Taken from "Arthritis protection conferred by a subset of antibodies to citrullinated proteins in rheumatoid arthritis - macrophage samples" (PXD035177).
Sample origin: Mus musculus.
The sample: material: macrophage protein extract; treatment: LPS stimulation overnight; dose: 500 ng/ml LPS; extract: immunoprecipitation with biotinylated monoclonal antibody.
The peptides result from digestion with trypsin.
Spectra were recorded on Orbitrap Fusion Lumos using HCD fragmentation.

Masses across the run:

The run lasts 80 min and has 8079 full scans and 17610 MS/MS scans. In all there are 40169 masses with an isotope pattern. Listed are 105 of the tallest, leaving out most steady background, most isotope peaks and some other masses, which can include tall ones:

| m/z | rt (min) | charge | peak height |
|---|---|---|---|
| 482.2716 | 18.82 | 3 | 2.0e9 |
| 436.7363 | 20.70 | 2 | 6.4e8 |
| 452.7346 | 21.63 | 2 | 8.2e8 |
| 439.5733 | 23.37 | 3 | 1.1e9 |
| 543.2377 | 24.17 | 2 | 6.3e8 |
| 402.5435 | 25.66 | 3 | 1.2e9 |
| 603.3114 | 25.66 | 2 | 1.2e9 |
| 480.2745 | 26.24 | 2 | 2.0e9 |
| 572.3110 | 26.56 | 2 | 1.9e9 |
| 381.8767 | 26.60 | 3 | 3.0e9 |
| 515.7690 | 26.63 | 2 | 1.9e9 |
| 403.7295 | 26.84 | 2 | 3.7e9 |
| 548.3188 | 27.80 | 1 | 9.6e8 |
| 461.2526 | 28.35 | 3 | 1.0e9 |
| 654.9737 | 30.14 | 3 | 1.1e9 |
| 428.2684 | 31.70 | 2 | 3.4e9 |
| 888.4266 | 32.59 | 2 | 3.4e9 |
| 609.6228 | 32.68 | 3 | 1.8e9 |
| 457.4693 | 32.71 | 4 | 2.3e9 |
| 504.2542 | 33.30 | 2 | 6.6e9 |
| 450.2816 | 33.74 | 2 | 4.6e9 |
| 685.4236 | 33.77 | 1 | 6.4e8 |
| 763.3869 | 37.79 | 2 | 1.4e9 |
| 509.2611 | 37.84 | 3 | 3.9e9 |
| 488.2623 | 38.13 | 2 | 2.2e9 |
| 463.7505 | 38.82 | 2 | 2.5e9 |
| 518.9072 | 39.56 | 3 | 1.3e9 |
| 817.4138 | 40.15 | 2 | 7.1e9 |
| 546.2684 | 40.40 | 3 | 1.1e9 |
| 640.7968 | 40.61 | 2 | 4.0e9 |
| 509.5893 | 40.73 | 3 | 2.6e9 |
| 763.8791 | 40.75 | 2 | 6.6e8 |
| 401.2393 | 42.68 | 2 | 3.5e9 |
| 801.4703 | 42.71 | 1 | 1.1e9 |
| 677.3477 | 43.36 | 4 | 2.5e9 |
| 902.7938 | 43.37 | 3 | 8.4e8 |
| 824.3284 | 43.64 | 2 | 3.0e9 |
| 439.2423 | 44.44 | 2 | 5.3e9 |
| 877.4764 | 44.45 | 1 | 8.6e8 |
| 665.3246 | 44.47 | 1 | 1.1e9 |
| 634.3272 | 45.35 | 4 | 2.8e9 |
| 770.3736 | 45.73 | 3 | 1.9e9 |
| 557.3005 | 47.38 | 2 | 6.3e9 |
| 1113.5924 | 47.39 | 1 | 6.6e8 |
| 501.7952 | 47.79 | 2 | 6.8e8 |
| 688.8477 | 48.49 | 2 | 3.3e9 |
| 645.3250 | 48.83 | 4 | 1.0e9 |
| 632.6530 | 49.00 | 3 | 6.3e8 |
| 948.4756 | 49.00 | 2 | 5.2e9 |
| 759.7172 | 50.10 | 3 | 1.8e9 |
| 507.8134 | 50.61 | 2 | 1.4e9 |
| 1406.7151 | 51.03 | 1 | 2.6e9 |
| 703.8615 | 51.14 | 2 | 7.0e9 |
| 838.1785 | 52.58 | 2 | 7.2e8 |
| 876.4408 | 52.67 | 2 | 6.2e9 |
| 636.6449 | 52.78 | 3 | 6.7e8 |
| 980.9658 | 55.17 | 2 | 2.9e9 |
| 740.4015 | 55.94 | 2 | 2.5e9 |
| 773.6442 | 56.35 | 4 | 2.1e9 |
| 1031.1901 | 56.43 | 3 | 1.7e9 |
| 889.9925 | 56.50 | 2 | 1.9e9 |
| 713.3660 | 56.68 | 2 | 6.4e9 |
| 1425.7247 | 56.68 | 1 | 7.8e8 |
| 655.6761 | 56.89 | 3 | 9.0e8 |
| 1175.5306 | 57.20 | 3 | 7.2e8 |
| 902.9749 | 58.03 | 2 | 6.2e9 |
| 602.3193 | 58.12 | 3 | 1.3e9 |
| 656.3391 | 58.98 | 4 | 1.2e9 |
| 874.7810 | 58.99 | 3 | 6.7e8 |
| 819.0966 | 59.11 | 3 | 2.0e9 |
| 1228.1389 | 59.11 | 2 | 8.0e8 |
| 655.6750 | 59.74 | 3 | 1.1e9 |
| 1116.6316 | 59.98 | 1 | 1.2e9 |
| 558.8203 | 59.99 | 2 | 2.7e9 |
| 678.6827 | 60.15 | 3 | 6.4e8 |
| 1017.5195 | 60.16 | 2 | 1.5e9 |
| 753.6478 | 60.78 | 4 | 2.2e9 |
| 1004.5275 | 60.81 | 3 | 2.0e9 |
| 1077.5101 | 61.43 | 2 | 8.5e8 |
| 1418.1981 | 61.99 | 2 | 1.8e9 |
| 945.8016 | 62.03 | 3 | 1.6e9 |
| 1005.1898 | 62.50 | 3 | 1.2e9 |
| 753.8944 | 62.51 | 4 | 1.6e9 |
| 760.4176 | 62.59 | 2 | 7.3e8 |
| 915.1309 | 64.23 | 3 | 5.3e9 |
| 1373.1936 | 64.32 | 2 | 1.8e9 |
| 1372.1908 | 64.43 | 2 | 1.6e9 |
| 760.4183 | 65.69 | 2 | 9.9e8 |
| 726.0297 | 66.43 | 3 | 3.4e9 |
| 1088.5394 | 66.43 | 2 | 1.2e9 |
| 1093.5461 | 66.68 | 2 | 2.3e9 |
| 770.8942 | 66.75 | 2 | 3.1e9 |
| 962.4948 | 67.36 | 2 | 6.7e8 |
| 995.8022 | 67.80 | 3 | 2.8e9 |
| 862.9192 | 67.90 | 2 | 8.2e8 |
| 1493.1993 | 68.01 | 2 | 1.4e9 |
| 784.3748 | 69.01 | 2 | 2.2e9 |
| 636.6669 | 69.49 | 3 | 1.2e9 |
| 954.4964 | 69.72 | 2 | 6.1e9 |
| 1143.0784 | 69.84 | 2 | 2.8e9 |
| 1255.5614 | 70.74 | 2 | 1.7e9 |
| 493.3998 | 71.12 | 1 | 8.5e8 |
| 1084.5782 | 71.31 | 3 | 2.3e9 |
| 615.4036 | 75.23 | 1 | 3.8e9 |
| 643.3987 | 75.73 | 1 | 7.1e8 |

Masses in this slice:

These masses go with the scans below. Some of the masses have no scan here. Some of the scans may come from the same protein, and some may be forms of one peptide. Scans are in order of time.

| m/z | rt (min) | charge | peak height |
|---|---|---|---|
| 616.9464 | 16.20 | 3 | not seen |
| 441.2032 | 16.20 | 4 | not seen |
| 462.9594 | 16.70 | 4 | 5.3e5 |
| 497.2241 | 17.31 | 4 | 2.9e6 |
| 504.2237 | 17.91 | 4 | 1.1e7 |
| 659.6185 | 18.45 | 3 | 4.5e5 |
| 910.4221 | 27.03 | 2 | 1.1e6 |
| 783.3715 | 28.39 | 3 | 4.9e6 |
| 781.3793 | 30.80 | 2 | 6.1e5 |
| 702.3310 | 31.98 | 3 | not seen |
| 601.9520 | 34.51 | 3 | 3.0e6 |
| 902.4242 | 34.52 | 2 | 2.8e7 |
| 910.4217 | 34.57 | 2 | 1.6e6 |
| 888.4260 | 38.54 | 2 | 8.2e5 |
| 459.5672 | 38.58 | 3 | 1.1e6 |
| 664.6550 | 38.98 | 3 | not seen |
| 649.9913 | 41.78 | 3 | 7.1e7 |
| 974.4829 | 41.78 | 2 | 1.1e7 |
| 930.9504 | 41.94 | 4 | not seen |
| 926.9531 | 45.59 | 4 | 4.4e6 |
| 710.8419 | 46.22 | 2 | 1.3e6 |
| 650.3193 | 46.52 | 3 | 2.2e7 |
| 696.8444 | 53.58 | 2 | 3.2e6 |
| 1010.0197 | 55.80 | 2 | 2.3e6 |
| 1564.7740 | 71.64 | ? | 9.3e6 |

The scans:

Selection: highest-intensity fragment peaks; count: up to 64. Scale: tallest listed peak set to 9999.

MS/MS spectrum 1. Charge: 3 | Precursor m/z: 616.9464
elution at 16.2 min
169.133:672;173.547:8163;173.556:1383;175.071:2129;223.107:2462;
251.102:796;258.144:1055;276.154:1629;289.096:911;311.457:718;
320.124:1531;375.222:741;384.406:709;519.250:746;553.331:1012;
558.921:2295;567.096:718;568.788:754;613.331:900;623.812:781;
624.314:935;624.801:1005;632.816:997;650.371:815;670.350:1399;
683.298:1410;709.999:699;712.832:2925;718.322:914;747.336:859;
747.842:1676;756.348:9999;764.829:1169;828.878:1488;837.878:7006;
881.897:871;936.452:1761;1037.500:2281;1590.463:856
Fragment matches: 756.35 -> y13++; 837.88 -> y14++; 712.83 -> y12++; 223.11 -> internal-SY-CO; 558.92 -> y14+++; 1037.50 -> y9; 175.07 -> b2; 936.45 -> y8; 276.15 -> y2; 320.12 -> b3-H2O; 828.88 -> y14-H2O++; 670.35 -> y6; 258.14 -> y2-H2O; 632.82 -> y11++; 624.31 -> y11-H2O++ M+1; 289.10 -> internal-C(cam)Q; 613.33 -> y5; 747.34 -> y13-H2O++; 251.10 -> internal-SY; 623.81 -> y11-H2O++; 568.79 -> y10++; 519.25 -> y9++; 375.22 -> y3
Match: SSYSC(cam)QVTHEGHTVEK (almost certain)
From: Ig lambda-1 chain C region (P01843)

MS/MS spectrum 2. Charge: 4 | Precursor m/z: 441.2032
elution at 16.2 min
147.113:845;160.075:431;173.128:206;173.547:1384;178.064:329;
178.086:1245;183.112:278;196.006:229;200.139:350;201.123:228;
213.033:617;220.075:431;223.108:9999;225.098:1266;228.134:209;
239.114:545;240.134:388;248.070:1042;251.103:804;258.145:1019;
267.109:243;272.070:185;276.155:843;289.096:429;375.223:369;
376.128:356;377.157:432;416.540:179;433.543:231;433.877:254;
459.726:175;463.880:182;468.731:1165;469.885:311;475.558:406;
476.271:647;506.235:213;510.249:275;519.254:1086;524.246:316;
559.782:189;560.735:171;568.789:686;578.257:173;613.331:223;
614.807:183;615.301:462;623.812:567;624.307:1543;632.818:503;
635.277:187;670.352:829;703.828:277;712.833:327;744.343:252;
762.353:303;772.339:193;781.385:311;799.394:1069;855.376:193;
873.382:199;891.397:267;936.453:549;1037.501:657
Compared with scan 1, the neutral mass is about 87.03 Da lighter. Recurring here: scan 1's y5, y6, y8, y9, y9++, y10++, y11++ and y12++.
Fragment matches: 223.11 -> a2; 624.31 -> y11-NH3++; 468.73 -> y8++; 519.25 -> y9++; 799.39 -> y7; 248.07 -> internal-SC(cam); 258.15 -> y2-H2O; 147.11 -> y1; 276.16 -> y2; 670.35 -> y6; 251.10 -> b2; 568.79 -> y10++; 1037.50 -> y9; 476.27 -> y4; 623.81 -> y11-H2O++; 936.45 -> y8; 239.11 -> internal-TH; 632.82 -> y11++; 220.08 -> internal-SC(cam)-CO; 289.10 -> internal-C(cam)Q; 475.56 -> y12+++; 375.22 -> y3; 376.13 -> internal-SC(cam)Q; 200.14 -> internal-QV-CO; 712.83 -> y12++; 781.39 -> y7-H2O; 183.11 -> internal-VT-H2O; 703.83 -> y12-H2O++; 510.25 -> y9-H2O++; 267.11 -> internal-HE; 201.12 -> internal-VT; 613.33 -> y5; 228.13 -> internal-QV; 173.13 -> internal-VT-CO; 559.78 -> y10-H2O++; 459.73 -> y8-H2O++
Match: SYSC(cam)QVTHEGHTVEK (almost certain)
From: Ig lambda-1 chain C region (P01843)

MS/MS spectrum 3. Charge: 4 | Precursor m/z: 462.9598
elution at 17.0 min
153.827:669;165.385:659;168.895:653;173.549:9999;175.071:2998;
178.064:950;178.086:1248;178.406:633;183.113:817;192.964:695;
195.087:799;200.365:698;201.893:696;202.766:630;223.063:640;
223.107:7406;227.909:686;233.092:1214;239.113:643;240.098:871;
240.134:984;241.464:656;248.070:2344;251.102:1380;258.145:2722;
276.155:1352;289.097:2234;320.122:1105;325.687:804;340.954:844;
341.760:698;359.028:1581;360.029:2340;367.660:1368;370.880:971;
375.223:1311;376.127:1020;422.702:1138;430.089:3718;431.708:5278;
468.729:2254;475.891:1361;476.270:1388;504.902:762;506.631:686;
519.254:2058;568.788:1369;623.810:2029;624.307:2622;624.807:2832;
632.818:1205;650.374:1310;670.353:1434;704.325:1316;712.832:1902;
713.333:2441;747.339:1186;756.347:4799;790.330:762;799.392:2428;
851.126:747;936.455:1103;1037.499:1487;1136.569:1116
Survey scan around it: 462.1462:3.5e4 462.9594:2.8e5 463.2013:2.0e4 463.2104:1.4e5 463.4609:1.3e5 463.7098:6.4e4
Same neutral mass as scan 1, in a different charge state. Recurring here: that scan's y6, y8, y9, y9++, y10++, y11++, y12++ and y13++.
Fragment matches: 756.35 -> y13++; 175.07 -> b2; 624.81 -> y11-NH3++ M+1; 258.15 -> y2-H2O; 624.31 -> y11-NH3++; 713.33 -> y12++ M+1; 799.39 -> y7; 468.73 -> y8++; 519.25 -> y9++; 623.81 -> y11-H2O++; 712.83 -> y12++; 1037.50 -> y9; 670.35 -> y6; 476.27 -> y4; 568.79 -> y10++; 276.16 -> y2; 704.33 -> y12-NH3++; 375.22 -> y3; 632.82 -> y11++; 747.34 -> y13-H2O++; 1136.57 -> y10; 320.12 -> b3-H2O; 936.46 -> y8; 376.13 -> internal-SC(cam)Q
Match: SSYSC(cam)QVTHEGHTVEK (almost certain)
From: Ig lambda-1 chain C region (P01843)

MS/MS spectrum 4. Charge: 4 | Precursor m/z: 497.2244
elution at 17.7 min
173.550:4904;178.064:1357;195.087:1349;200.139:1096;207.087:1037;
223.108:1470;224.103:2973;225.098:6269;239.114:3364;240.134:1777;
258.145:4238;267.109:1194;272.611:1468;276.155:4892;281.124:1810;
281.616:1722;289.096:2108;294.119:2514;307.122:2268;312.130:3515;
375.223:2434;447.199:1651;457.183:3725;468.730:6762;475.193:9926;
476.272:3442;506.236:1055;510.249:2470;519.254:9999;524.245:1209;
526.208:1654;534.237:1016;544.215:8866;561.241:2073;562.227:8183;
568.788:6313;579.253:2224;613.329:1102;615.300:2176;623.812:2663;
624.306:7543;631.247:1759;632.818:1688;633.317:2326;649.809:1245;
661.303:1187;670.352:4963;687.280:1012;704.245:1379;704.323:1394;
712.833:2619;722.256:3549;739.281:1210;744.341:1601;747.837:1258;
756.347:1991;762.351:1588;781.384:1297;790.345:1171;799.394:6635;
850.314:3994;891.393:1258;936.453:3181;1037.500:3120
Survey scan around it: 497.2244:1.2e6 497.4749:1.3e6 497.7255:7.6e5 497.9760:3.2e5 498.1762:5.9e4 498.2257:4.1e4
Compared with scan 1, the neutral mass is about 137.05 Da heavier. The peaks in common include that scan's y6, y8, y9, y9++, y10++, y11++, y12++ and y13++. Moved by the same mass: that scan's b2 to 312.13 (b3 here).
Fragment matches: 519.25 -> y9++; 475.19 -> b4; 544.22 -> b5-H2O; 562.23 -> b5; 624.31 -> y11-NH3++; 468.73 -> y8++; 799.39 -> y7; 568.79 -> y10++; 225.10 -> b2; 670.35 -> y6; 276.16 -> y2; 258.15 -> y2-H2O; 850.31 -> b7; 457.18 -> b4-H2O; 722.26 -> b6; 312.13 -> b3; 476.27 -> y4; 239.11 -> internal-TH; 936.45 -> y8; 1037.50 -> y9; 623.81 -> y11-H2O++; 712.83 -> y12++; 294.12 -> b3-H2O; 510.25 -> y9-H2O++; 375.22 -> y3; 633.32 -> y11++ M+1; 289.10 -> internal-C(cam)Q; 756.35 -> y13++; 281.62 -> b5++; 632.82 -> y11++; 447.20 -> a4; 272.61 -> b5-H2O++; 704.32 -> y12-NH3++; 704.25 -> b6-H2O; 195.09 -> internal-GH; 781.38 -> y7-H2O; 747.84 -> y13-NH3++; 267.11 -> internal-HE; 613.33 -> y5; 207.09 -> b2-H2O; 687.28 -> b12++
Match: HSSYSC(cam)QVTHEGHTVEK (almost certain)
From: Ig lambda-1 chain C region (P01843)

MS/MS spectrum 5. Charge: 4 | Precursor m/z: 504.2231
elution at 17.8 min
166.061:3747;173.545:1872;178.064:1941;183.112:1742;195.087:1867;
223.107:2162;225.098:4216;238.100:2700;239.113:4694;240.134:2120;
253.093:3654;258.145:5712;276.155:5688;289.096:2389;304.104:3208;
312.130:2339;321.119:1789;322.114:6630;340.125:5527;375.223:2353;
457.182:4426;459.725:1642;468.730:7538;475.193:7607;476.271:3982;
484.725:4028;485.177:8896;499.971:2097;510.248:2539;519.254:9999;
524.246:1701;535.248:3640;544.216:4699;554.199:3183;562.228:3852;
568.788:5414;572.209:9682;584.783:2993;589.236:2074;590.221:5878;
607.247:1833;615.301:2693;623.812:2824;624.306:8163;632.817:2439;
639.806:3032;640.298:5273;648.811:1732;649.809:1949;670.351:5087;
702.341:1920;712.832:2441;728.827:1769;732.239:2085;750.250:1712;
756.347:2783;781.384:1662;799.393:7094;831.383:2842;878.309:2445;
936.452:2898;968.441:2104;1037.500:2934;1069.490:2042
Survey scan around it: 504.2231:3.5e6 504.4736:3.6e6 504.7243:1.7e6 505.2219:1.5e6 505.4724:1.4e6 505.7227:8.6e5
Fragment matches: 519.25 -> y9++; 572.21 -> b5-H2O; 485.18 -> b4-H2O; 624.31 -> y11-NH3++; 475.19 -> internal-SC(cam)QV; 468.73 -> y8++; 799.39 -> y7; 322.11 -> b3-H2O; 590.22 -> b5; 258.15 -> y2-H2O; 276.16 -> y2; 340.13 -> b3; 568.79 -> y10++; 670.35 -> y6; 239.11 -> internal-TH; 225.10 -> a2; 476.27 -> y4; 562.23 -> a5; 253.09 -> b2; 1037.50 -> y9; 936.45 -> y8; 623.81 -> y11-H2O++; 756.35 -> y13++; 510.25 -> y9-H2O++; 878.31 -> b7; 712.83 -> y12++; 632.82 -> y11++; 289.10 -> internal-C(cam)Q; 375.22 -> y3; 312.13 -> a3; 499.97 -> prec-NH3++++; 732.24 -> b6-H2O; 195.09 -> internal-GH; 750.25 -> b6; 781.38 -> y7-H2O; 459.73 -> y8-H2O++
Match: HS(fo)SYSC(cam)QVTHEGHTVEK (less likely); or HSS(fo)YSC(cam)QVTHEGHTVEK (less likely); or (fo)-HSSYSC(cam)QVTHEGHTVEK (less likely); or HSSYS(fo)C(cam)QVTHEGHTVEK (less likely)
These differ only in where the modification sits.
From: Ig lambda-1 chain C region (P01843)

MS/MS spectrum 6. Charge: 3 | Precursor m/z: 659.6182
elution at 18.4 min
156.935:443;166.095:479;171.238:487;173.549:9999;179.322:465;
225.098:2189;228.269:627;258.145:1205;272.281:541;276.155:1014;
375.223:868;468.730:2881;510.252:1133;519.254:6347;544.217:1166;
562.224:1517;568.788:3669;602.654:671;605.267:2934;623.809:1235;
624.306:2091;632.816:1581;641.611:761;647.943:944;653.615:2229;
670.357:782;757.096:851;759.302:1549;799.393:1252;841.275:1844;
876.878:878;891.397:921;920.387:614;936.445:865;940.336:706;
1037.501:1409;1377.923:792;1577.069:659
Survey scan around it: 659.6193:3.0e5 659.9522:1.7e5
Against scan 4, the neutral mass is about 9.04 Da lighter. Shared peaks include scan 4's y6, y7, y8, y8++, y9, y9++, y10++ and y11++. Moved by the same mass: that scan's b7 to 841.28.
Fragment matches: 519.25 -> y9++; 568.79 -> y10++; 468.73 -> y8++; 653.62 -> prec-H2O+++; 225.10 -> b2; 624.31 -> y11-NH3++; 841.28 -> b7; 632.82 -> y11++; 562.22 -> b5; 1037.50 -> y9; 799.39 -> y7; 623.81 -> y11-H2O++; 258.15 -> y2-H2O; 544.22 -> b5-H2O; 510.25 -> y9-H2O++; 276.16 -> y2; 876.88 -> y15++; 375.22 -> y3; 936.45 -> y8; 670.36 -> y6; 920.39 -> y16++
Match: HSSYSC(triox)QVTHEGHTVEK (highly likely)
From: Ig lambda-1 chain C region (P01843)

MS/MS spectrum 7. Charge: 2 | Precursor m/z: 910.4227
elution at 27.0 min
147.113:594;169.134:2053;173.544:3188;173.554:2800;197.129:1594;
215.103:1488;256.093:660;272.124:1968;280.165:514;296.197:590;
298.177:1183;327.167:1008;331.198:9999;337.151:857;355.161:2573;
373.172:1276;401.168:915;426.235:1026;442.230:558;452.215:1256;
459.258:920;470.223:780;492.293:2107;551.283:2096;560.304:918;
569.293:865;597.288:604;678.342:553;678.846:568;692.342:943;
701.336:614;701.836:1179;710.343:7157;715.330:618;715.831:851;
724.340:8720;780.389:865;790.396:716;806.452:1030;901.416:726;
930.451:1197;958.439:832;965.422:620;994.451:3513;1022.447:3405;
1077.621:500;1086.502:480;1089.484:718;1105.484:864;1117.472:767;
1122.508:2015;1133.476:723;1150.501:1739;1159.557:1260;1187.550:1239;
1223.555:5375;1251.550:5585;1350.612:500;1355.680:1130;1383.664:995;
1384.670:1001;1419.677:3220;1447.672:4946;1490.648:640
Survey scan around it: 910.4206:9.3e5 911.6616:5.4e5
Fragment matches: 331.20 -> y3; 724.34 -> y13++; 1251.55 -> y11; 1447.67 -> y13; 1022.45 -> y9; 355.16 -> b4-H2O; 551.28 -> b6-H2O; 169.13 -> internal-PV-CO; 272.12 -> b3; 1150.50 -> y10; 197.13 -> internal-PV; 215.10 -> b2; 373.17 -> b4; 452.22 -> b5-H2O; 1187.55 -> y11-CH4SO; 298.18 -> internal-TPV; 426.24 -> internal-PVTQ; 327.17 -> internal-TQP; 692.34 -> y13-CH4SO++; 459.26 -> y4; 560.30 -> y5; 780.39 -> b8-H2O; 569.29 -> b6; 715.83 -> y13-NH3++; 470.22 -> b5; 901.42 -> prec-H2O++; 1133.48 -> y10-NH3; 965.42 -> y8; 715.33 -> y13-H2O++; 147.11 -> y1; 442.23 -> y4-NH3; 280.17 -> internal-TPV-H2O; 1350.61 -> y12; 1086.50 -> y10-CH4SO
Match: VDGTPVTQGM(ox)ET(fo)TQPSK (about even); or VDGTPVT(fo)QGM(ox)ETTQPSK (less likely)
These differ only in where the modification sits.
From: Ig lambda-1 chain C region (P01843)

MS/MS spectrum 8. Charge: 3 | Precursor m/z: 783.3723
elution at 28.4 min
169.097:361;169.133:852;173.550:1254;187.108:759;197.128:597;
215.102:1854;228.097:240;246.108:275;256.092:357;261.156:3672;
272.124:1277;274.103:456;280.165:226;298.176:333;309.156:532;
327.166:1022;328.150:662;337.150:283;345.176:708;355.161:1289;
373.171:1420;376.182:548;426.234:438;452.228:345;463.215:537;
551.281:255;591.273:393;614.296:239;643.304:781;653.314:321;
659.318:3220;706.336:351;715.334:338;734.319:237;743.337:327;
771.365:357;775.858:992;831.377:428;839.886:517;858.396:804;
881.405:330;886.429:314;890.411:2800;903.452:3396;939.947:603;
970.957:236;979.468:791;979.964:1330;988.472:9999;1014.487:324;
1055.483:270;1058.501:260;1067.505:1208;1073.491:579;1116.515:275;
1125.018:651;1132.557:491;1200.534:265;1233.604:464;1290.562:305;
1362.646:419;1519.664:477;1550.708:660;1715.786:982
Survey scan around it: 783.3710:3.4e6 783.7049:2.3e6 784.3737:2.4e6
Fragment matches: 988.47 -> y18++; 261.16 -> y2; 903.45 -> y8; 890.41 -> y16++; 215.10 -> b2; 373.17 -> b4; 979.96 -> y18-NH3++; 355.16 -> b4-H2O; 272.12 -> b3; 1067.51 -> y20++; 327.17 -> internal-TQP; 775.86 -> y14++; 169.13 -> internal-PV-CO; 979.47 -> y18-H2O++; 643.30 -> internal-PSKQSN(deam); 187.11 -> a2; 345.18 -> a4; 1550.71 -> y14; 1125.02 -> y21++; 939.95 -> y17++; 197.13 -> internal-PV; 376.18 -> y3; 463.22 -> y4; 309.16 -> internal-TQP-H2O; 839.89 -> y15++; 1132.56 -> y10; 1233.60 -> y11; 274.10 -> internal-DGT; 426.23 -> internal-PVTQ; 831.38 -> y15-NH3++; 1362.65 -> y12; 591.27 -> y5; 256.09 -> internal-DGT-H2O; 452.23 -> y8++; 298.18 -> internal-TPV; 881.41 -> y16-H2O++; 1014.49 -> y9-NH3; 886.43 -> y8-NH3; 1116.52 -> y21-NH3++; 1058.50 -> y20-H2O++; 551.28 -> b6-H2O; 614.30 -> internal-PVTQGM; 280.17 -> internal-TPV-H2O
Match: VDGTPVTQGMETTQPSKQSN(deam)NK (highly likely); or VDGTPVTQGMETTQPSKQSNN(deam)K (less likely)
These differ only in where the modification sits.
From: Ig lambda-1 chain C region (P01843)

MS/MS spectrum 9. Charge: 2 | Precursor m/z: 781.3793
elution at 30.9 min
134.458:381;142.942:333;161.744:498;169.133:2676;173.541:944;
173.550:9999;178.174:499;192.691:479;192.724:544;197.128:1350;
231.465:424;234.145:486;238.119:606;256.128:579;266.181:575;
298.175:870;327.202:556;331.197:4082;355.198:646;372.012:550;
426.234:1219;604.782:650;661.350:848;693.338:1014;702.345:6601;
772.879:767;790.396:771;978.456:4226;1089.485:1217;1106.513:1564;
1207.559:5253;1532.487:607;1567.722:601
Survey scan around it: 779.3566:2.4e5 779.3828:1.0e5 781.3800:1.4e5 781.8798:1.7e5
Fragment matches: 702.35 -> y13++; 1207.56 -> y11; 978.46 -> y9; 331.20 -> y3; 169.13 -> internal-PV-CO; 1106.51 -> y10; 197.13 -> internal-PV; 426.23 -> internal-PVTQ; 1089.49 -> y10-NH3; 693.34 -> y13-H2O++; 298.18 -> internal-TPV; 661.35 -> y6; 790.40 -> y7; 355.20 -> b4; 238.12 -> b3-H2O; 256.13 -> b3; 327.20 -> a4; 234.15 -> y2
Match: GTPVTQGMETTQPSK (almost certain)
From: Ig lambda-1 chain C region (P01843)

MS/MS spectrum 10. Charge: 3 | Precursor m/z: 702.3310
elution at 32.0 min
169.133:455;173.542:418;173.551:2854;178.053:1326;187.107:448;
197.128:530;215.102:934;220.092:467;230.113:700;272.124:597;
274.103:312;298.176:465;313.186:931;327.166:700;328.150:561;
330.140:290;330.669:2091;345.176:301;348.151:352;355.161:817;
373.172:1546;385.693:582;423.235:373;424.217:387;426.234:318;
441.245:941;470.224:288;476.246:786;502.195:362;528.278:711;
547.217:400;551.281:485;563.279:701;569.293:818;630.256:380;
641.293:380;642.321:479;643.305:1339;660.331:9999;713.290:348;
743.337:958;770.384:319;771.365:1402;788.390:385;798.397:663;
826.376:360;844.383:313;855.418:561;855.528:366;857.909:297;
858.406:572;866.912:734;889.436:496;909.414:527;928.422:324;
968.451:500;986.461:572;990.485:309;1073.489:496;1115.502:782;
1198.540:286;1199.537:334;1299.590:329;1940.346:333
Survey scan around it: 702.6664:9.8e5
Compared with scan 8, this peptide measures about 243.12 Da lighter. Recurring here: that scan's b2, b3 and b4. Shifted by that mass, divided by the ion's charge: that scan's y4 to 220.09 (y2 here), y5 to 348.15 (y3 here), y8 to 660.33 (y6 here), y8++ to 330.67 (y6++ here), y10 to 889.44 (y8 here).
Fragment matches: 660.33 -> y6; 330.67 -> y6++; 373.17 -> b4; 771.37 -> y7-NH3; 643.31 -> y6-NH3; 441.25 -> internal-QPSK; 215.10 -> b2; 313.19 -> internal-PSK; 569.29 -> b6; 355.16 -> b4-H2O; 476.25 -> y4; 1115.50 -> b11; 866.91 -> y16++; 528.28 -> internal-PSKQS; 563.28 -> y5; 230.11 -> y4-NH3++; 327.17 -> internal-TQP; 798.40 -> b8; 272.12 -> b3; 385.69 -> y7-H2O++; 986.46 -> b10; 858.41 -> y16-NH3++; 855.42 -> b9; 197.13 -> internal-PV; 968.45 -> b10-H2O; 889.44 -> y8; 551.28 -> b6-H2O; 642.32 -> y6-H2O; 220.09 -> y2; 298.18 -> internal-TPV; 169.13 -> internal-PV-CO; 187.11 -> a2; 788.39 -> y7; 348.15 -> y3; 1199.54 -> b12-H2O M+1; 1299.59 -> b13-H2O; 770.38 -> y7-H2O; 426.23 -> internal-PVTQ; 274.10 -> internal-DGT; 990.49 -> y9; 345.18 -> a4; 857.91 -> y16-H2O++; 330.14 -> y3-H2O; 470.22 -> b5; 1198.54 -> b12-H2O
Match: VDGTPVTQGMETTQPSKQSN (almost certain)
From: Ig lambda-1 chain C region (P01843)

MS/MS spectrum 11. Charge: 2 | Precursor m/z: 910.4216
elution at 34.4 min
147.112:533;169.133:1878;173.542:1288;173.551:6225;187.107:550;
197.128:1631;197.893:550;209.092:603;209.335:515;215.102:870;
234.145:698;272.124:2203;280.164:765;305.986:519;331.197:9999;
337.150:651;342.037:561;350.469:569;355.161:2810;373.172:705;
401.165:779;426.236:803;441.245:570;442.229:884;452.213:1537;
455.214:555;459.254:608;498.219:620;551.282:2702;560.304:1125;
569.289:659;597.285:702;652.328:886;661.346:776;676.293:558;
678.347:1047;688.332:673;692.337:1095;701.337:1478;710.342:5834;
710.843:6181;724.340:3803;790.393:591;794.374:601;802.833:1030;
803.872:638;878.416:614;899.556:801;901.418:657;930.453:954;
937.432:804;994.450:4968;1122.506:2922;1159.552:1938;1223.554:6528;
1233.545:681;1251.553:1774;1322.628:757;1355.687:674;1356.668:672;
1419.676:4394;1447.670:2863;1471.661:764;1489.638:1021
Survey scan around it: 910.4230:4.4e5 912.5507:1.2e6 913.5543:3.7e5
Compared with scan 9, the neutral mass is about 258.08 Da heavier. Recurring here: that scan's y2, y3, y6 and y7.
Fragment matches: 331.20 -> y3; 994.45 -> y9; 724.34 -> y13++; 1122.51 -> y10; 1447.67 -> y13; 355.16 -> b4-H2O; 551.28 -> b6-H2O; 272.12 -> b3; 169.13 -> internal-PV-CO; 1251.55 -> y11; 197.13 -> internal-PV; 452.21 -> b5-H2O; 560.30 -> y5; 692.34 -> y13-CH4SO++; 1489.64 -> b14; 930.45 -> y9-CH4SO; 442.23 -> y4-NH3; 215.10 -> b2; 937.43 -> y8; 661.35 -> y6; 373.17 -> b4; 234.15 -> y2; 1233.55 -> y11-H2O; 569.29 -> b6; 901.42 -> prec-H2O++; 459.25 -> y4; 794.37 -> y15-H2O++; 790.39 -> y7; 441.25 -> y4-H2O; 187.11 -> a2; 147.11 -> y1
Match: VDGTPVT(fo)QGM(ox)ETTQPSK (highly likely)
From: Ig lambda-1 chain C region (P01843)

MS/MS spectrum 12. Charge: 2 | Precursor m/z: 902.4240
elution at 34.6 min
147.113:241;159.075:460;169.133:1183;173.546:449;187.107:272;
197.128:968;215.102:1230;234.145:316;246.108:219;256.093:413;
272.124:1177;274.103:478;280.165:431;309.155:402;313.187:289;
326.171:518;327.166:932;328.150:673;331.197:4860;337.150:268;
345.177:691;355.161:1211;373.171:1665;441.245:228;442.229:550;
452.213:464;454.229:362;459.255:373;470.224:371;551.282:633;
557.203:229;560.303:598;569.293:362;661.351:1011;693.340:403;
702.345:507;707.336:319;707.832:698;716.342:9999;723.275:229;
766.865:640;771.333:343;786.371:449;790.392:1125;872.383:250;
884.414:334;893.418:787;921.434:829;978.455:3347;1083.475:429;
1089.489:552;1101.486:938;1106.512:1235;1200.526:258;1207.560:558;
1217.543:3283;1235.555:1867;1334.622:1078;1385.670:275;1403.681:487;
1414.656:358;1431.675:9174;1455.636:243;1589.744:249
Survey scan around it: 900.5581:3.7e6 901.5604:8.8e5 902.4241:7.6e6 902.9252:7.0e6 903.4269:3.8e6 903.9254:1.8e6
Relative to scan 11, the neutral mass is about 16.00 Da lighter. Recurring here: scan 11's b6, y1, y2, y3, y4, y5, y6 and y7. Shifted by that mass: that scan's y8 to 921.43, y9 to 978.46, y10 to 1106.51, y11 to 1235.56, y13 to 1431.68.
Fragment matches: 716.34 -> y13++; 1431.68 -> y13; 331.20 -> y3; 978.46 -> y9; 1217.54 -> y11-H2O; 1235.56 -> y11; 373.17 -> b4; 1106.51 -> y10; 215.10 -> b2; 355.16 -> b4-H2O; 169.13 -> internal-PV-CO; 272.12 -> b3; 790.39 -> y7; 1334.62 -> y12; 661.35 -> y6; 197.13 -> internal-PV; 327.17 -> internal-TQP; 921.43 -> y8; 893.42 -> prec-H2O++; 707.83 -> y13-NH3++; 345.18 -> a4; 766.87 -> y14++; 551.28 -> b6-H2O; 560.30 -> y5; 1089.49 -> y10-NH3; 442.23 -> y4-NH3; 326.17 -> internal-PVT(fo); 274.10 -> internal-DGT; 452.21 -> b5-H2O; 159.08 -> internal-GT; 786.37 -> y15-H2O++; 256.09 -> internal-DGT-H2O; 309.16 -> internal-TQP-H2O; 459.26 -> y4; 470.22 -> b5; 454.23 -> internal-PVT(fo)Q; 569.29 -> b6; 1414.66 -> y13-NH3; 707.34 -> y13-H2O++; 234.15 -> y2; 313.19 -> y3-H2O; 187.11 -> a2; 1589.74 -> y15; 1455.64 -> b14-H2O; 147.11 -> y1; 441.25 -> y4-H2O
Match: VDGTPVT(fo)QGMETTQPSK (highly likely)
From: Ig lambda-1 chain C region (P01843)

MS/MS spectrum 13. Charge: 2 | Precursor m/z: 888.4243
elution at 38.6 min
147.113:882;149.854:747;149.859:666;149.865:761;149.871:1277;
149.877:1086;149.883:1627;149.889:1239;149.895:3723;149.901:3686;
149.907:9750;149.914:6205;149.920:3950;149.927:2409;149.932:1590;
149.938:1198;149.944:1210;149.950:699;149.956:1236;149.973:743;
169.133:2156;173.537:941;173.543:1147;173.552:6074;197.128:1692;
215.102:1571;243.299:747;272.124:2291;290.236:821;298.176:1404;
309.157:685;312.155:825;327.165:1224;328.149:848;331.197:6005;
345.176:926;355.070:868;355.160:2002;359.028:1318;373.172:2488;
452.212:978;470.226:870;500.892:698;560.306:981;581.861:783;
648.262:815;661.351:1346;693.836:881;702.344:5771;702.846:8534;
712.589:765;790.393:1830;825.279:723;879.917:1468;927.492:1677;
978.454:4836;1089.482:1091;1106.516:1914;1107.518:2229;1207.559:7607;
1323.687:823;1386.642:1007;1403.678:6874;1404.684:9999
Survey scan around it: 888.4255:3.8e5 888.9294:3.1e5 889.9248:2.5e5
Compared with scan 12, this peptide measures about 28.00 Da lighter. Recurring here: that scan's b5, y1, y3, y5, y6, y7, y9 and y10. Shifted by that mass, divided by the ion's charge: that scan's y11 to 1207.56, y13 to 1403.68, y13++ to 702.34.
Fragment matches: 1404.68 -> y13 M+1; 702.85 -> y13++ M+1; 1207.56 -> y11; 1403.68 -> y13; 331.20 -> y3; 702.34 -> y13++; 978.45 -> y9; 373.17 -> b4; 272.12 -> b3; 1107.52 -> y10 M+1; 355.16 -> b4-H2O; 1106.52 -> y10; 790.39 -> y7; 215.10 -> b2; 879.92 -> prec-NH3++; 298.18 -> internal-TPV; 661.35 -> y6; 327.17 -> internal-TQP; 1089.48 -> y10-NH3; 560.31 -> y5; 452.21 -> b5-H2O; 345.18 -> a4; 147.11 -> y1; 693.84 -> y13-NH3++; 470.23 -> b5; 309.16 -> internal-TQP-H2O
Match: VDGTPVTQGMETTQPSK (almost certain)
From: Ig lambda-1 chain C region (P01843)

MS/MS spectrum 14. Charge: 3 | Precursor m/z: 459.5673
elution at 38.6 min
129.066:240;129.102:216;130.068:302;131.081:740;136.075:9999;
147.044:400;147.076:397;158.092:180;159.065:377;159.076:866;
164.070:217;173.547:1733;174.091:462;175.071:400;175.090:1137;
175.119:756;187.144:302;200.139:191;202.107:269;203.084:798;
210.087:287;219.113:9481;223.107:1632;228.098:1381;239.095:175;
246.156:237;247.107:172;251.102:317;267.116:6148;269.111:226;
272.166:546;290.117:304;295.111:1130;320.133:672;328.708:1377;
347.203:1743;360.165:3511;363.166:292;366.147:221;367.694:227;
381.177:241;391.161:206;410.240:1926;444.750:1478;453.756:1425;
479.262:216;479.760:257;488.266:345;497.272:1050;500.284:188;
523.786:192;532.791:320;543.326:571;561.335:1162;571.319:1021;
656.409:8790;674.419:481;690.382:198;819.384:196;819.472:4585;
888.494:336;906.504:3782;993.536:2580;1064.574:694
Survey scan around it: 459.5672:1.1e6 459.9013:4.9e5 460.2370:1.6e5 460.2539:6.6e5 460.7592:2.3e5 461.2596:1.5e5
Fragment matches: 136.08 -> Imm-Y; 656.41 -> y6-H2O; 267.12 -> a2; 819.47 -> y7-H2O; 906.50 -> y8-H2O; 993.54 -> y9-H2O; 410.24 -> y7-H2O++; 347.20 -> y3; 223.11 -> internal-SY-CO; 453.76 -> y8-H2O++; 328.71 -> y6-H2O++; 561.34 -> y5; 175.09 -> internal-MA-CO; 295.11 -> b2; 497.27 -> y9-H2O++; 159.08 -> internal-AS; 203.08 -> internal-MA; 175.12 -> y1; 131.08 -> internal-AS-CO; 1064.57 -> y10-H2O; 543.33 -> y5-H2O; 272.17 -> y5-H2O++; 674.42 -> y6; 175.07 -> internal-SS; 147.08 -> internal-SS-CO; 532.79 -> y10-H2O++; 251.10 -> internal-SY; 290.12 -> internal-MAS; 246.16 -> y2; 366.15 -> b3; 158.09 -> y1-NH3
Match: YMASSYLTLTAR (almost certain)
From: Ig lambda-1 chain C region (P01843)

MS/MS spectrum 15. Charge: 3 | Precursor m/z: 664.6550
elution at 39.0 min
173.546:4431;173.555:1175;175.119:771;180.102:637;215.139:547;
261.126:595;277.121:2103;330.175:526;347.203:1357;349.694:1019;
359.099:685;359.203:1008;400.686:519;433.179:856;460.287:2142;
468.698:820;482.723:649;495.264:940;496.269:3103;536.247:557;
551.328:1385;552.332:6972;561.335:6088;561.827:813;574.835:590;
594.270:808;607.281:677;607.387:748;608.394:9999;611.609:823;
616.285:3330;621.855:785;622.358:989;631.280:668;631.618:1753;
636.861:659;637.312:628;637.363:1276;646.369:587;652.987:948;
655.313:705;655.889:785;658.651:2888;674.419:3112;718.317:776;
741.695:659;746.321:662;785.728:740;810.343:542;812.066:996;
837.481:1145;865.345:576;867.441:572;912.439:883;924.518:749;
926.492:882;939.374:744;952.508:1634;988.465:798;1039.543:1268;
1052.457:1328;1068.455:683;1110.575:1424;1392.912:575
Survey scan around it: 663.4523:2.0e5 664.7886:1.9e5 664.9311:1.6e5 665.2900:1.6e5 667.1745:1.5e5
Against scan 14, this peptide measures about 615.26 Da heavier. Shared peaks include that scan's y1, y3, y5 and y6.
Fragment matches: 561.34 -> y5; 674.42 -> y6; 658.65 -> prec-H2O+++; 460.29 -> y4; 952.51 -> y8; 1110.58 -> y10; 347.20 -> y3; 1039.54 -> y9; 837.48 -> y7; 433.18 -> b7-NH3++; 468.70 -> b8-NH3++; 718.32 -> b6-NH3; 175.12 -> y1; 865.35 -> b7-NH3; 330.18 -> y3-NH3
Match: QSNNKYM(ox)ASS(fo)YLTLTAR (about even); or QSNNKYM(ox)AS(fo)SYLTLTAR (less likely)
These differ only in where the modification sits.
From: Ig lambda-1 chain C region (P01843)

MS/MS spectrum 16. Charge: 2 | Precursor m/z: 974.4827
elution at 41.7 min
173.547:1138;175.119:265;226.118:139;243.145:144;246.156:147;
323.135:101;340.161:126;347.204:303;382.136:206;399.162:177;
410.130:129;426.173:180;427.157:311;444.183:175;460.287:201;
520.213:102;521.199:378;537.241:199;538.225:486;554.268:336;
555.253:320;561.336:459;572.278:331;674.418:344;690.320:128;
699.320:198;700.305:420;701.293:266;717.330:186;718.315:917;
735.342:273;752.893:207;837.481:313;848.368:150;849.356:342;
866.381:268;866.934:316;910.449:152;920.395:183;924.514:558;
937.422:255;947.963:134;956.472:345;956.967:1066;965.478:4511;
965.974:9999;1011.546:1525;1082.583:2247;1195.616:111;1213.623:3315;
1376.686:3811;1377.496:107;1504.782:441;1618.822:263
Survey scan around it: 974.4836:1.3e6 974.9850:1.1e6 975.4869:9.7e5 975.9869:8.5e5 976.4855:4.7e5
Compared with scan 14, the neutral mass is about 571.27 Da heavier. Recurring here: that scan's y1, y2, y3, y5 and y6. Shifted by that mass: that scan's b2 to 866.38 (b7 here), b3 to 937.42 (b8 here).
Fragment matches: 965.97 -> prec-NH3++; 965.48 -> prec-H2O++; 1376.69 -> y12; 1213.62 -> y11; 1082.58 -> y10; 1011.55 -> y9; 718.32 -> b6-NH3; 924.51 -> y8; 561.34 -> y5; 1504.78 -> y13; 674.42 -> y6; 849.36 -> b7-NH3; 554.27 -> b5-H2O; 572.28 -> b5; 555.25 -> b5-NH3; 866.93 -> y15++; 837.48 -> y7; 427.16 -> b4-NH3; 347.20 -> y3; 735.34 -> b6; 866.38 -> b7; 175.12 -> y1; 1618.82 -> y14; 937.42 -> b8; 752.89 -> y13++; 460.29 -> y4; 717.33 -> b6-H2O; 920.40 -> b8-NH3; 426.17 -> b4-H2O; 444.18 -> b4; 910.45 -> y16++; 848.37 -> b7-H2O; 246.16 -> y2; 243.15 -> internal-NK; 1195.62 -> y11-H2O
Match: QSNNKYMASSYLTLTAR (almost certain)
From: Ig lambda-1 chain C region (P01843)

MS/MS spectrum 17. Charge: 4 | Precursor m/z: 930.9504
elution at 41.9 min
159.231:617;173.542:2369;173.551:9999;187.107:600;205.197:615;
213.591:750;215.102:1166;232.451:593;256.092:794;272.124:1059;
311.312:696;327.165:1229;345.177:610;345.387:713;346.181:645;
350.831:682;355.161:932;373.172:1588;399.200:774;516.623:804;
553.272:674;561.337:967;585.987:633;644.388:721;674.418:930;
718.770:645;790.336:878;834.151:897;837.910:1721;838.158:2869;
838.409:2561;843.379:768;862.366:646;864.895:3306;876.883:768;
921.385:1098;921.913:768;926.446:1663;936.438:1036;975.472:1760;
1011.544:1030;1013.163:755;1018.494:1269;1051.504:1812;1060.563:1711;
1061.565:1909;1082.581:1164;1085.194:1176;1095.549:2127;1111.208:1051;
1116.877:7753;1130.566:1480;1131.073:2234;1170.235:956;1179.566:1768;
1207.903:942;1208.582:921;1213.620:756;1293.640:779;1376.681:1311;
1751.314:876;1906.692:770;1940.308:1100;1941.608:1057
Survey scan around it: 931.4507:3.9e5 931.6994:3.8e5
Relative to scan 10, the neutral mass is about 1615.80 Da heavier. Shared peaks include that scan's b2, b3 and b4.
Fragment matches: 1116.88 -> y30+++; 1131.07 -> y20++ M+1; 1051.50 -> y28+++; 926.45 -> prec-H2O++++; 373.17 -> b4; 1130.57 -> y20++; 1376.68 -> y12; 327.17 -> internal-TQP; 215.10 -> b2; 1082.58 -> y10; 272.12 -> b3; 1011.54 -> y9; 561.34 -> y5; 1207.90 -> y33+++; 355.16 -> b4-H2O; 674.42 -> y6; 1213.62 -> y11; 345.18 -> a4; 187.11 -> a2
Match: VDGTPVTQGM(ox)ETTQPSKQSNNKYMASSYLTLTAR (highly likely)
From: Ig lambda-1 chain C region (P01843)

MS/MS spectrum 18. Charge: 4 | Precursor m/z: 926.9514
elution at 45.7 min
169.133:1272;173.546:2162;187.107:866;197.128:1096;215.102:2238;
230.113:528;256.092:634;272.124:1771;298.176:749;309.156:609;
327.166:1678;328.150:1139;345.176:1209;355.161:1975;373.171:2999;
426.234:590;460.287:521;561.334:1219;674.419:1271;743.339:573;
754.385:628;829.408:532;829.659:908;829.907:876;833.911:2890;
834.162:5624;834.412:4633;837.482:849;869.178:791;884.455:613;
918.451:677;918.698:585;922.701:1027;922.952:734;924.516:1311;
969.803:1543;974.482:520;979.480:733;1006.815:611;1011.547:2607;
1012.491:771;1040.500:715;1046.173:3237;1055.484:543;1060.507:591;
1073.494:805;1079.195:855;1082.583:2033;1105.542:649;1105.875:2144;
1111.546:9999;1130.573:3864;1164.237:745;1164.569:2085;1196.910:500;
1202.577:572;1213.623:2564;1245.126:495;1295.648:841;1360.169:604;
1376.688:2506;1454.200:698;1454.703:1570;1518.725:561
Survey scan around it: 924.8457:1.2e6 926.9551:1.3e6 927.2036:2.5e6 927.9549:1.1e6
Against scan 17, the neutral mass is about 16.00 Da lighter. The peaks in common include scan 17's b4, y5, y6, y9, y10, y11, y12 and y20++. Shifted by that mass, divided by the ion's charge: that scan's y28+++ to 1046.17, y30+++ to 1111.55, y33+++ to 1202.58.
Fragment matches: 1111.55 -> y30+++; 1130.57 -> y20++; 1046.17 -> y28+++; 373.17 -> b4; 1011.55 -> y9; 1213.62 -> y11; 1376.69 -> y12; 215.10 -> b2; 1164.57 -> y32+++ M+1; 1082.58 -> y10; 355.16 -> b4-H2O; 272.12 -> b3; 327.17 -> internal-TQP; 1454.70 -> y26++ M+1; 969.80 -> y26+++; 924.52 -> y8; 169.13 -> internal-PV-CO; 674.42 -> y6; 561.33 -> y5; 345.18 -> a4; 197.13 -> internal-PV; 922.70 -> prec-NH3++++; 187.11 -> a2; 1079.20 -> y29+++; 837.48 -> y7; 1295.65 -> y23++; 1012.49 -> y27+++; 298.18 -> internal-TPV; 1164.24 -> y32+++; 922.95 -> prec-NH3++++ M+1; 1454.20 -> y26++; 309.16 -> internal-TQP-H2O; 1360.17 -> y24++; 426.23 -> internal-PVTQ; 1202.58 -> y33+++; 230.11 -> internal-TQ; 460.29 -> y4; 974.48 -> y17++; 1245.13 -> y22++
Match: VDGTPVTQGMETTQPSKQSNNKYMASSYLTLTAR (almost certain)
From: Ig lambda-1 chain C region (P01843)

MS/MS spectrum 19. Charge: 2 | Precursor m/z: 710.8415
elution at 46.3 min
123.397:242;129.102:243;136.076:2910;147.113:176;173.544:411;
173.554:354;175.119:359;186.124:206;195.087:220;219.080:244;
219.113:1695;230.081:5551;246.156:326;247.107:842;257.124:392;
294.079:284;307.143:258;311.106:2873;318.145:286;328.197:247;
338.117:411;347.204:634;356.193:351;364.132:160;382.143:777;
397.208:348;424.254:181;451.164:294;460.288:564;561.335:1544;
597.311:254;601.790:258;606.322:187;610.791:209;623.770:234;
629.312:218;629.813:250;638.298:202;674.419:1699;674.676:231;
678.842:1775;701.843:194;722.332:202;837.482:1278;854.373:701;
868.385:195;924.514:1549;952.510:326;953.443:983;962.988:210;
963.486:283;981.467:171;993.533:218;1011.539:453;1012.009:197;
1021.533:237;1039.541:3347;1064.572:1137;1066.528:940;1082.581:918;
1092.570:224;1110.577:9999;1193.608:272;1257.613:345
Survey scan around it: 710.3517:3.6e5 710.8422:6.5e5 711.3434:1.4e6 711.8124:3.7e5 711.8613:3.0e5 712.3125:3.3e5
Against scan 14, the neutral mass is about 43.99 Da heavier. Shared peaks include scan 14's y1, y2, y3, y5 and y6.
Fragment matches: 1110.58 -> y10; 1039.54 -> y9; 136.08 -> Imm-Y; 311.11 -> b2; 678.84 -> prec-CH4SO++; 674.42 -> y6; 561.34 -> y5; 837.48 -> y7; 247.11 -> b2-CH4SO; 382.14 -> b3; 347.20 -> y3; 460.29 -> y4; 175.12 -> y1; 1257.61 -> y11; 952.51 -> y8; 246.16 -> y2; 451.16 -> b4-H2O; 318.15 -> b3-CH4SO; 1193.61 -> y11-CH4SO; 597.31 -> y11-CH4SO++; 629.81 -> y11++ M+1; 219.08 -> internal-M(ox)A; 1021.53 -> y9-H2O; 1092.57 -> y10-H2O; 629.31 -> y11++; 701.84 -> prec-H2O++; 364.13 -> b3-H2O
Match: YM(ox)ASS(fo)YLTLTAR (more likely than not); or YM(ox)AS(fo)SYLTLTAR (less likely)
These differ only in where the modification sits.
From: Ig lambda-1 chain C region (P01843)

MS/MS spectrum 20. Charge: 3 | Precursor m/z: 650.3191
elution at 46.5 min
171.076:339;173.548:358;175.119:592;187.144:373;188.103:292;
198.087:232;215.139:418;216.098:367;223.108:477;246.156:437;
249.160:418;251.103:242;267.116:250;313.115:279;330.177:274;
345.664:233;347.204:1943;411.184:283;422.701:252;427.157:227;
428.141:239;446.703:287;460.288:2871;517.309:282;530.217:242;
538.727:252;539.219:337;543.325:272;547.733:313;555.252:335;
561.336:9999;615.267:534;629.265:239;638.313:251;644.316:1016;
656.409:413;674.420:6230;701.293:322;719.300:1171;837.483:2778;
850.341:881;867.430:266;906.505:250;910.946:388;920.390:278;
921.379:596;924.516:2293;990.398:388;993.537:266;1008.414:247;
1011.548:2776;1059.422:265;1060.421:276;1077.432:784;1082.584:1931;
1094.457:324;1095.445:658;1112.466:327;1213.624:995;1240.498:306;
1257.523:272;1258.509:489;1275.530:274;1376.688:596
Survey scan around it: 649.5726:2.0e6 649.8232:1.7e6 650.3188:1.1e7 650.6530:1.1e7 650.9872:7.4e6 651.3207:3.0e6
Against scan 16, this peptide measures about 0.98 Da heavier. The peaks in common include scan 16's y5, y6, y7, y8, y9, y10, y11 and y12. Moved by the same mass, divided by the ion's charge: that scan's y15++ to 867.43, y16++ to 910.95.
Fragment matches: 561.34 -> y5; 674.42 -> y6; 460.29 -> y4; 837.48 -> y7; 1011.55 -> y9; 924.52 -> y8; 347.20 -> y3; 1082.58 -> y10; 719.30 -> b6-NH3; 644.32 -> prec-H2O+++; 1213.62 -> y11; 850.34 -> b7-NH3; 1095.45 -> b10-NH3; 1376.69 -> y12; 921.38 -> b8-NH3; 175.12 -> y1; 1258.51 -> b11-NH3; 223.11 -> internal-SY-CO; 246.16 -> y2; 215.14 -> internal-LT; 656.41 -> y6-H2O; 910.95 -> y16++; 187.14 -> internal-LT-CO; 216.10 -> b2; 555.25 -> b5-H2O; 1112.47 -> b10; 1094.46 -> b10-H2O; 547.73 -> b10-H2O++; 188.10 -> a2; 313.12 -> b3-NH3; 920.39 -> b8-H2O; 1275.53 -> b11; 330.18 -> y3-NH3; 543.33 -> y5-H2O; 1257.52 -> b11-H2O; 867.43 -> y15++; 993.54 -> y9-H2O; 906.51 -> y8-H2O; 1008.41 -> b9-NH3; 251.10 -> internal-SY; 428.14 -> b4-NH3; 629.27 -> b11-H2O++; 198.09 -> b2-H2O; 427.16 -> b4-H2O
Match: QSNN(deam)KYMASSYLTLTAR (about even); or QSN(deam)NKYMASSYLTLTAR (about even)
These differ only in where the modification sits.
From: Ig lambda-1 chain C region (P01843)

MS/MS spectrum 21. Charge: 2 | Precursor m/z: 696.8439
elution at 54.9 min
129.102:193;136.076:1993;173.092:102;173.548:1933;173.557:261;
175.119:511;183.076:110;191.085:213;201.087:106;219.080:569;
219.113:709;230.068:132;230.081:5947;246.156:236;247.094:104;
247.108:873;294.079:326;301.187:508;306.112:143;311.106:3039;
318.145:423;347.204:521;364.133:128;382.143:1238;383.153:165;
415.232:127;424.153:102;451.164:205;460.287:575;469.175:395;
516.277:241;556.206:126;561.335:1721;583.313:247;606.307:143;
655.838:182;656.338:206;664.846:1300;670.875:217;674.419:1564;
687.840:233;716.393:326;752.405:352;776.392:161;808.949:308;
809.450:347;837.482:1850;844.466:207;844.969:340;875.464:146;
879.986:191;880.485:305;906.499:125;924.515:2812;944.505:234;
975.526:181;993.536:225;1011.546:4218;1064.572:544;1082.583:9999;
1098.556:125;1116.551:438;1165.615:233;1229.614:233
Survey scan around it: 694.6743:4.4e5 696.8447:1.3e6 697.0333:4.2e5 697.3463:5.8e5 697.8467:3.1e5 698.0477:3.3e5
Relative to scan 14, this peptide measures about 15.99 Da heavier. The peaks in common include that scan's y1, y2, y3, y5 and y6. Moved by the same mass: scan 14's b2 to 311.11, b3 to 382.14.
Fragment matches: 1082.58 -> y10; 1011.55 -> y9; 311.11 -> b2; 924.52 -> y8; 136.08 -> Imm-Y; 837.48 -> y7; 561.34 -> y5; 674.42 -> y6; 664.85 -> prec-CH4SO++; 382.14 -> b3; 247.11 -> b2-CH4SO; 460.29 -> y4; 219.08 -> internal-M(ox)A; 1064.57 -> y10-H2O; 347.20 -> y3; 175.12 -> y1; 318.15 -> b3-CH4SO; 469.18 -> b4; 246.16 -> y2; 1165.62 -> y11-CH4SO; 1229.61 -> y11; 687.84 -> prec-H2O++; 993.54 -> y9-H2O; 191.09 -> internal-M(ox)A-CO; 451.16 -> b4-H2O; 306.11 -> internal-M(ox)AS; 606.31 -> y11-H2O++; 364.13 -> b3-H2O; 556.21 -> b5; 906.50 -> y8-H2O; 173.09 -> internal-TA
Match: YM(ox)ASSYLTLTAR (almost certain)
From: Ig lambda-1 chain C region (P01843)

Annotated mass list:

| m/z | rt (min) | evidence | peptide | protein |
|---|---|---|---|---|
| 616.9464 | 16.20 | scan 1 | SSYSC(cam)QVTHEGHTVEK | Ig lambda-1 chain C region (P01843) |
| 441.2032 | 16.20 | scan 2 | SYSC(cam)QVTHEGHTVEK | Ig lambda-1 chain C region (P01843) |
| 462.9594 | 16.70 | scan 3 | SSYSC(cam)QVTHEGHTVEK | Ig lambda-1 chain C region (P01843) |
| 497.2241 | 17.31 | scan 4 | HSSYSC(cam)QVTHEGHTVEK | Ig lambda-1 chain C region (P01843) |
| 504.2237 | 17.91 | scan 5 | HS(fo)SYSC(cam)QVTHEGHTVEK (site uncertain) | Ig lambda-1 chain C region (P01843) |
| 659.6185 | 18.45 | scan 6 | HSSYSC(triox)QVTHEGHTVEK | Ig lambda-1 chain C region (P01843) |
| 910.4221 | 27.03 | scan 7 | VDGTPVTQGM(ox)ET(fo)TQPSK (site uncertain) | Ig lambda-1 chain C region (P01843) |
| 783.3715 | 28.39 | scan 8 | VDGTPVTQGMETTQPSKQSN(deam)NK (site uncertain) | Ig lambda-1 chain C region (P01843) |
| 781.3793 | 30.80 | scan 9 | GTPVTQGMETTQPSK | Ig lambda-1 chain C region (P01843) |
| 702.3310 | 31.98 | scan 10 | VDGTPVTQGMETTQPSKQSN | Ig lambda-1 chain C region (P01843) |
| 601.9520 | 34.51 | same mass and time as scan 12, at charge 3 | VDGTPVT(fo)QGMETTQPSK | Ig lambda-1 chain C region (P01843) |
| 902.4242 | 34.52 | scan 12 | VDGTPVT(fo)QGMETTQPSK | Ig lambda-1 chain C region (P01843) |
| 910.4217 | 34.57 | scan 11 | VDGTPVT(fo)QGM(ox)ETTQPSK | Ig lambda-1 chain C region (P01843) |
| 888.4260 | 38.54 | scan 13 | VDGTPVTQGMETTQPSK | Ig lambda-1 chain C region (P01843) |
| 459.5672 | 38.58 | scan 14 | YMASSYLTLTAR | Ig lambda-1 chain C region (P01843) |
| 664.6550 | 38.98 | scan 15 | QSNNKYM(ox)ASS(fo)YLTLTAR (site uncertain) | Ig lambda-1 chain C region (P01843) |
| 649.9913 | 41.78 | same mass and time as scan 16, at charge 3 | QSNNKYMASSYLTLTAR | Ig lambda-1 chain C region (P01843) |
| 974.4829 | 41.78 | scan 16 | QSNNKYMASSYLTLTAR | Ig lambda-1 chain C region (P01843) |
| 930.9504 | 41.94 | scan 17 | VDGTPVTQGM(ox)ETTQPSKQSNNKYMASSYLTLTAR | Ig lambda-1 chain C region (P01843) |
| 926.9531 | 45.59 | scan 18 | VDGTPVTQGMETTQPSKQSNNKYMASSYLTLTAR | Ig lambda-1 chain C region (P01843) |
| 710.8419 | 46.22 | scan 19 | YM(ox)ASS(fo)YLTLTAR (site uncertain) | Ig lambda-1 chain C region (P01843) |
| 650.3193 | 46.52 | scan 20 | QSNN(deam)KYMASSYLTLTAR (site uncertain) | Ig lambda-1 chain C region (P01843) |
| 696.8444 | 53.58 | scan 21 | YM(ox)ASSYLTLTAR | Ig lambda-1 chain C region (P01843) |
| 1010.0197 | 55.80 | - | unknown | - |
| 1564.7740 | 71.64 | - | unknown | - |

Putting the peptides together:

- Scans 1, 2, 3, 4, 5, 6, 7, 8, 9, 10, 11, 12, 13, 14, 15, 16, 17, 18, 19, 20 and 21: 10 peptides of Ig lambda-1 chain C region (P01843). These scans cover residues 43-76 and 81-97 of its 105 residues.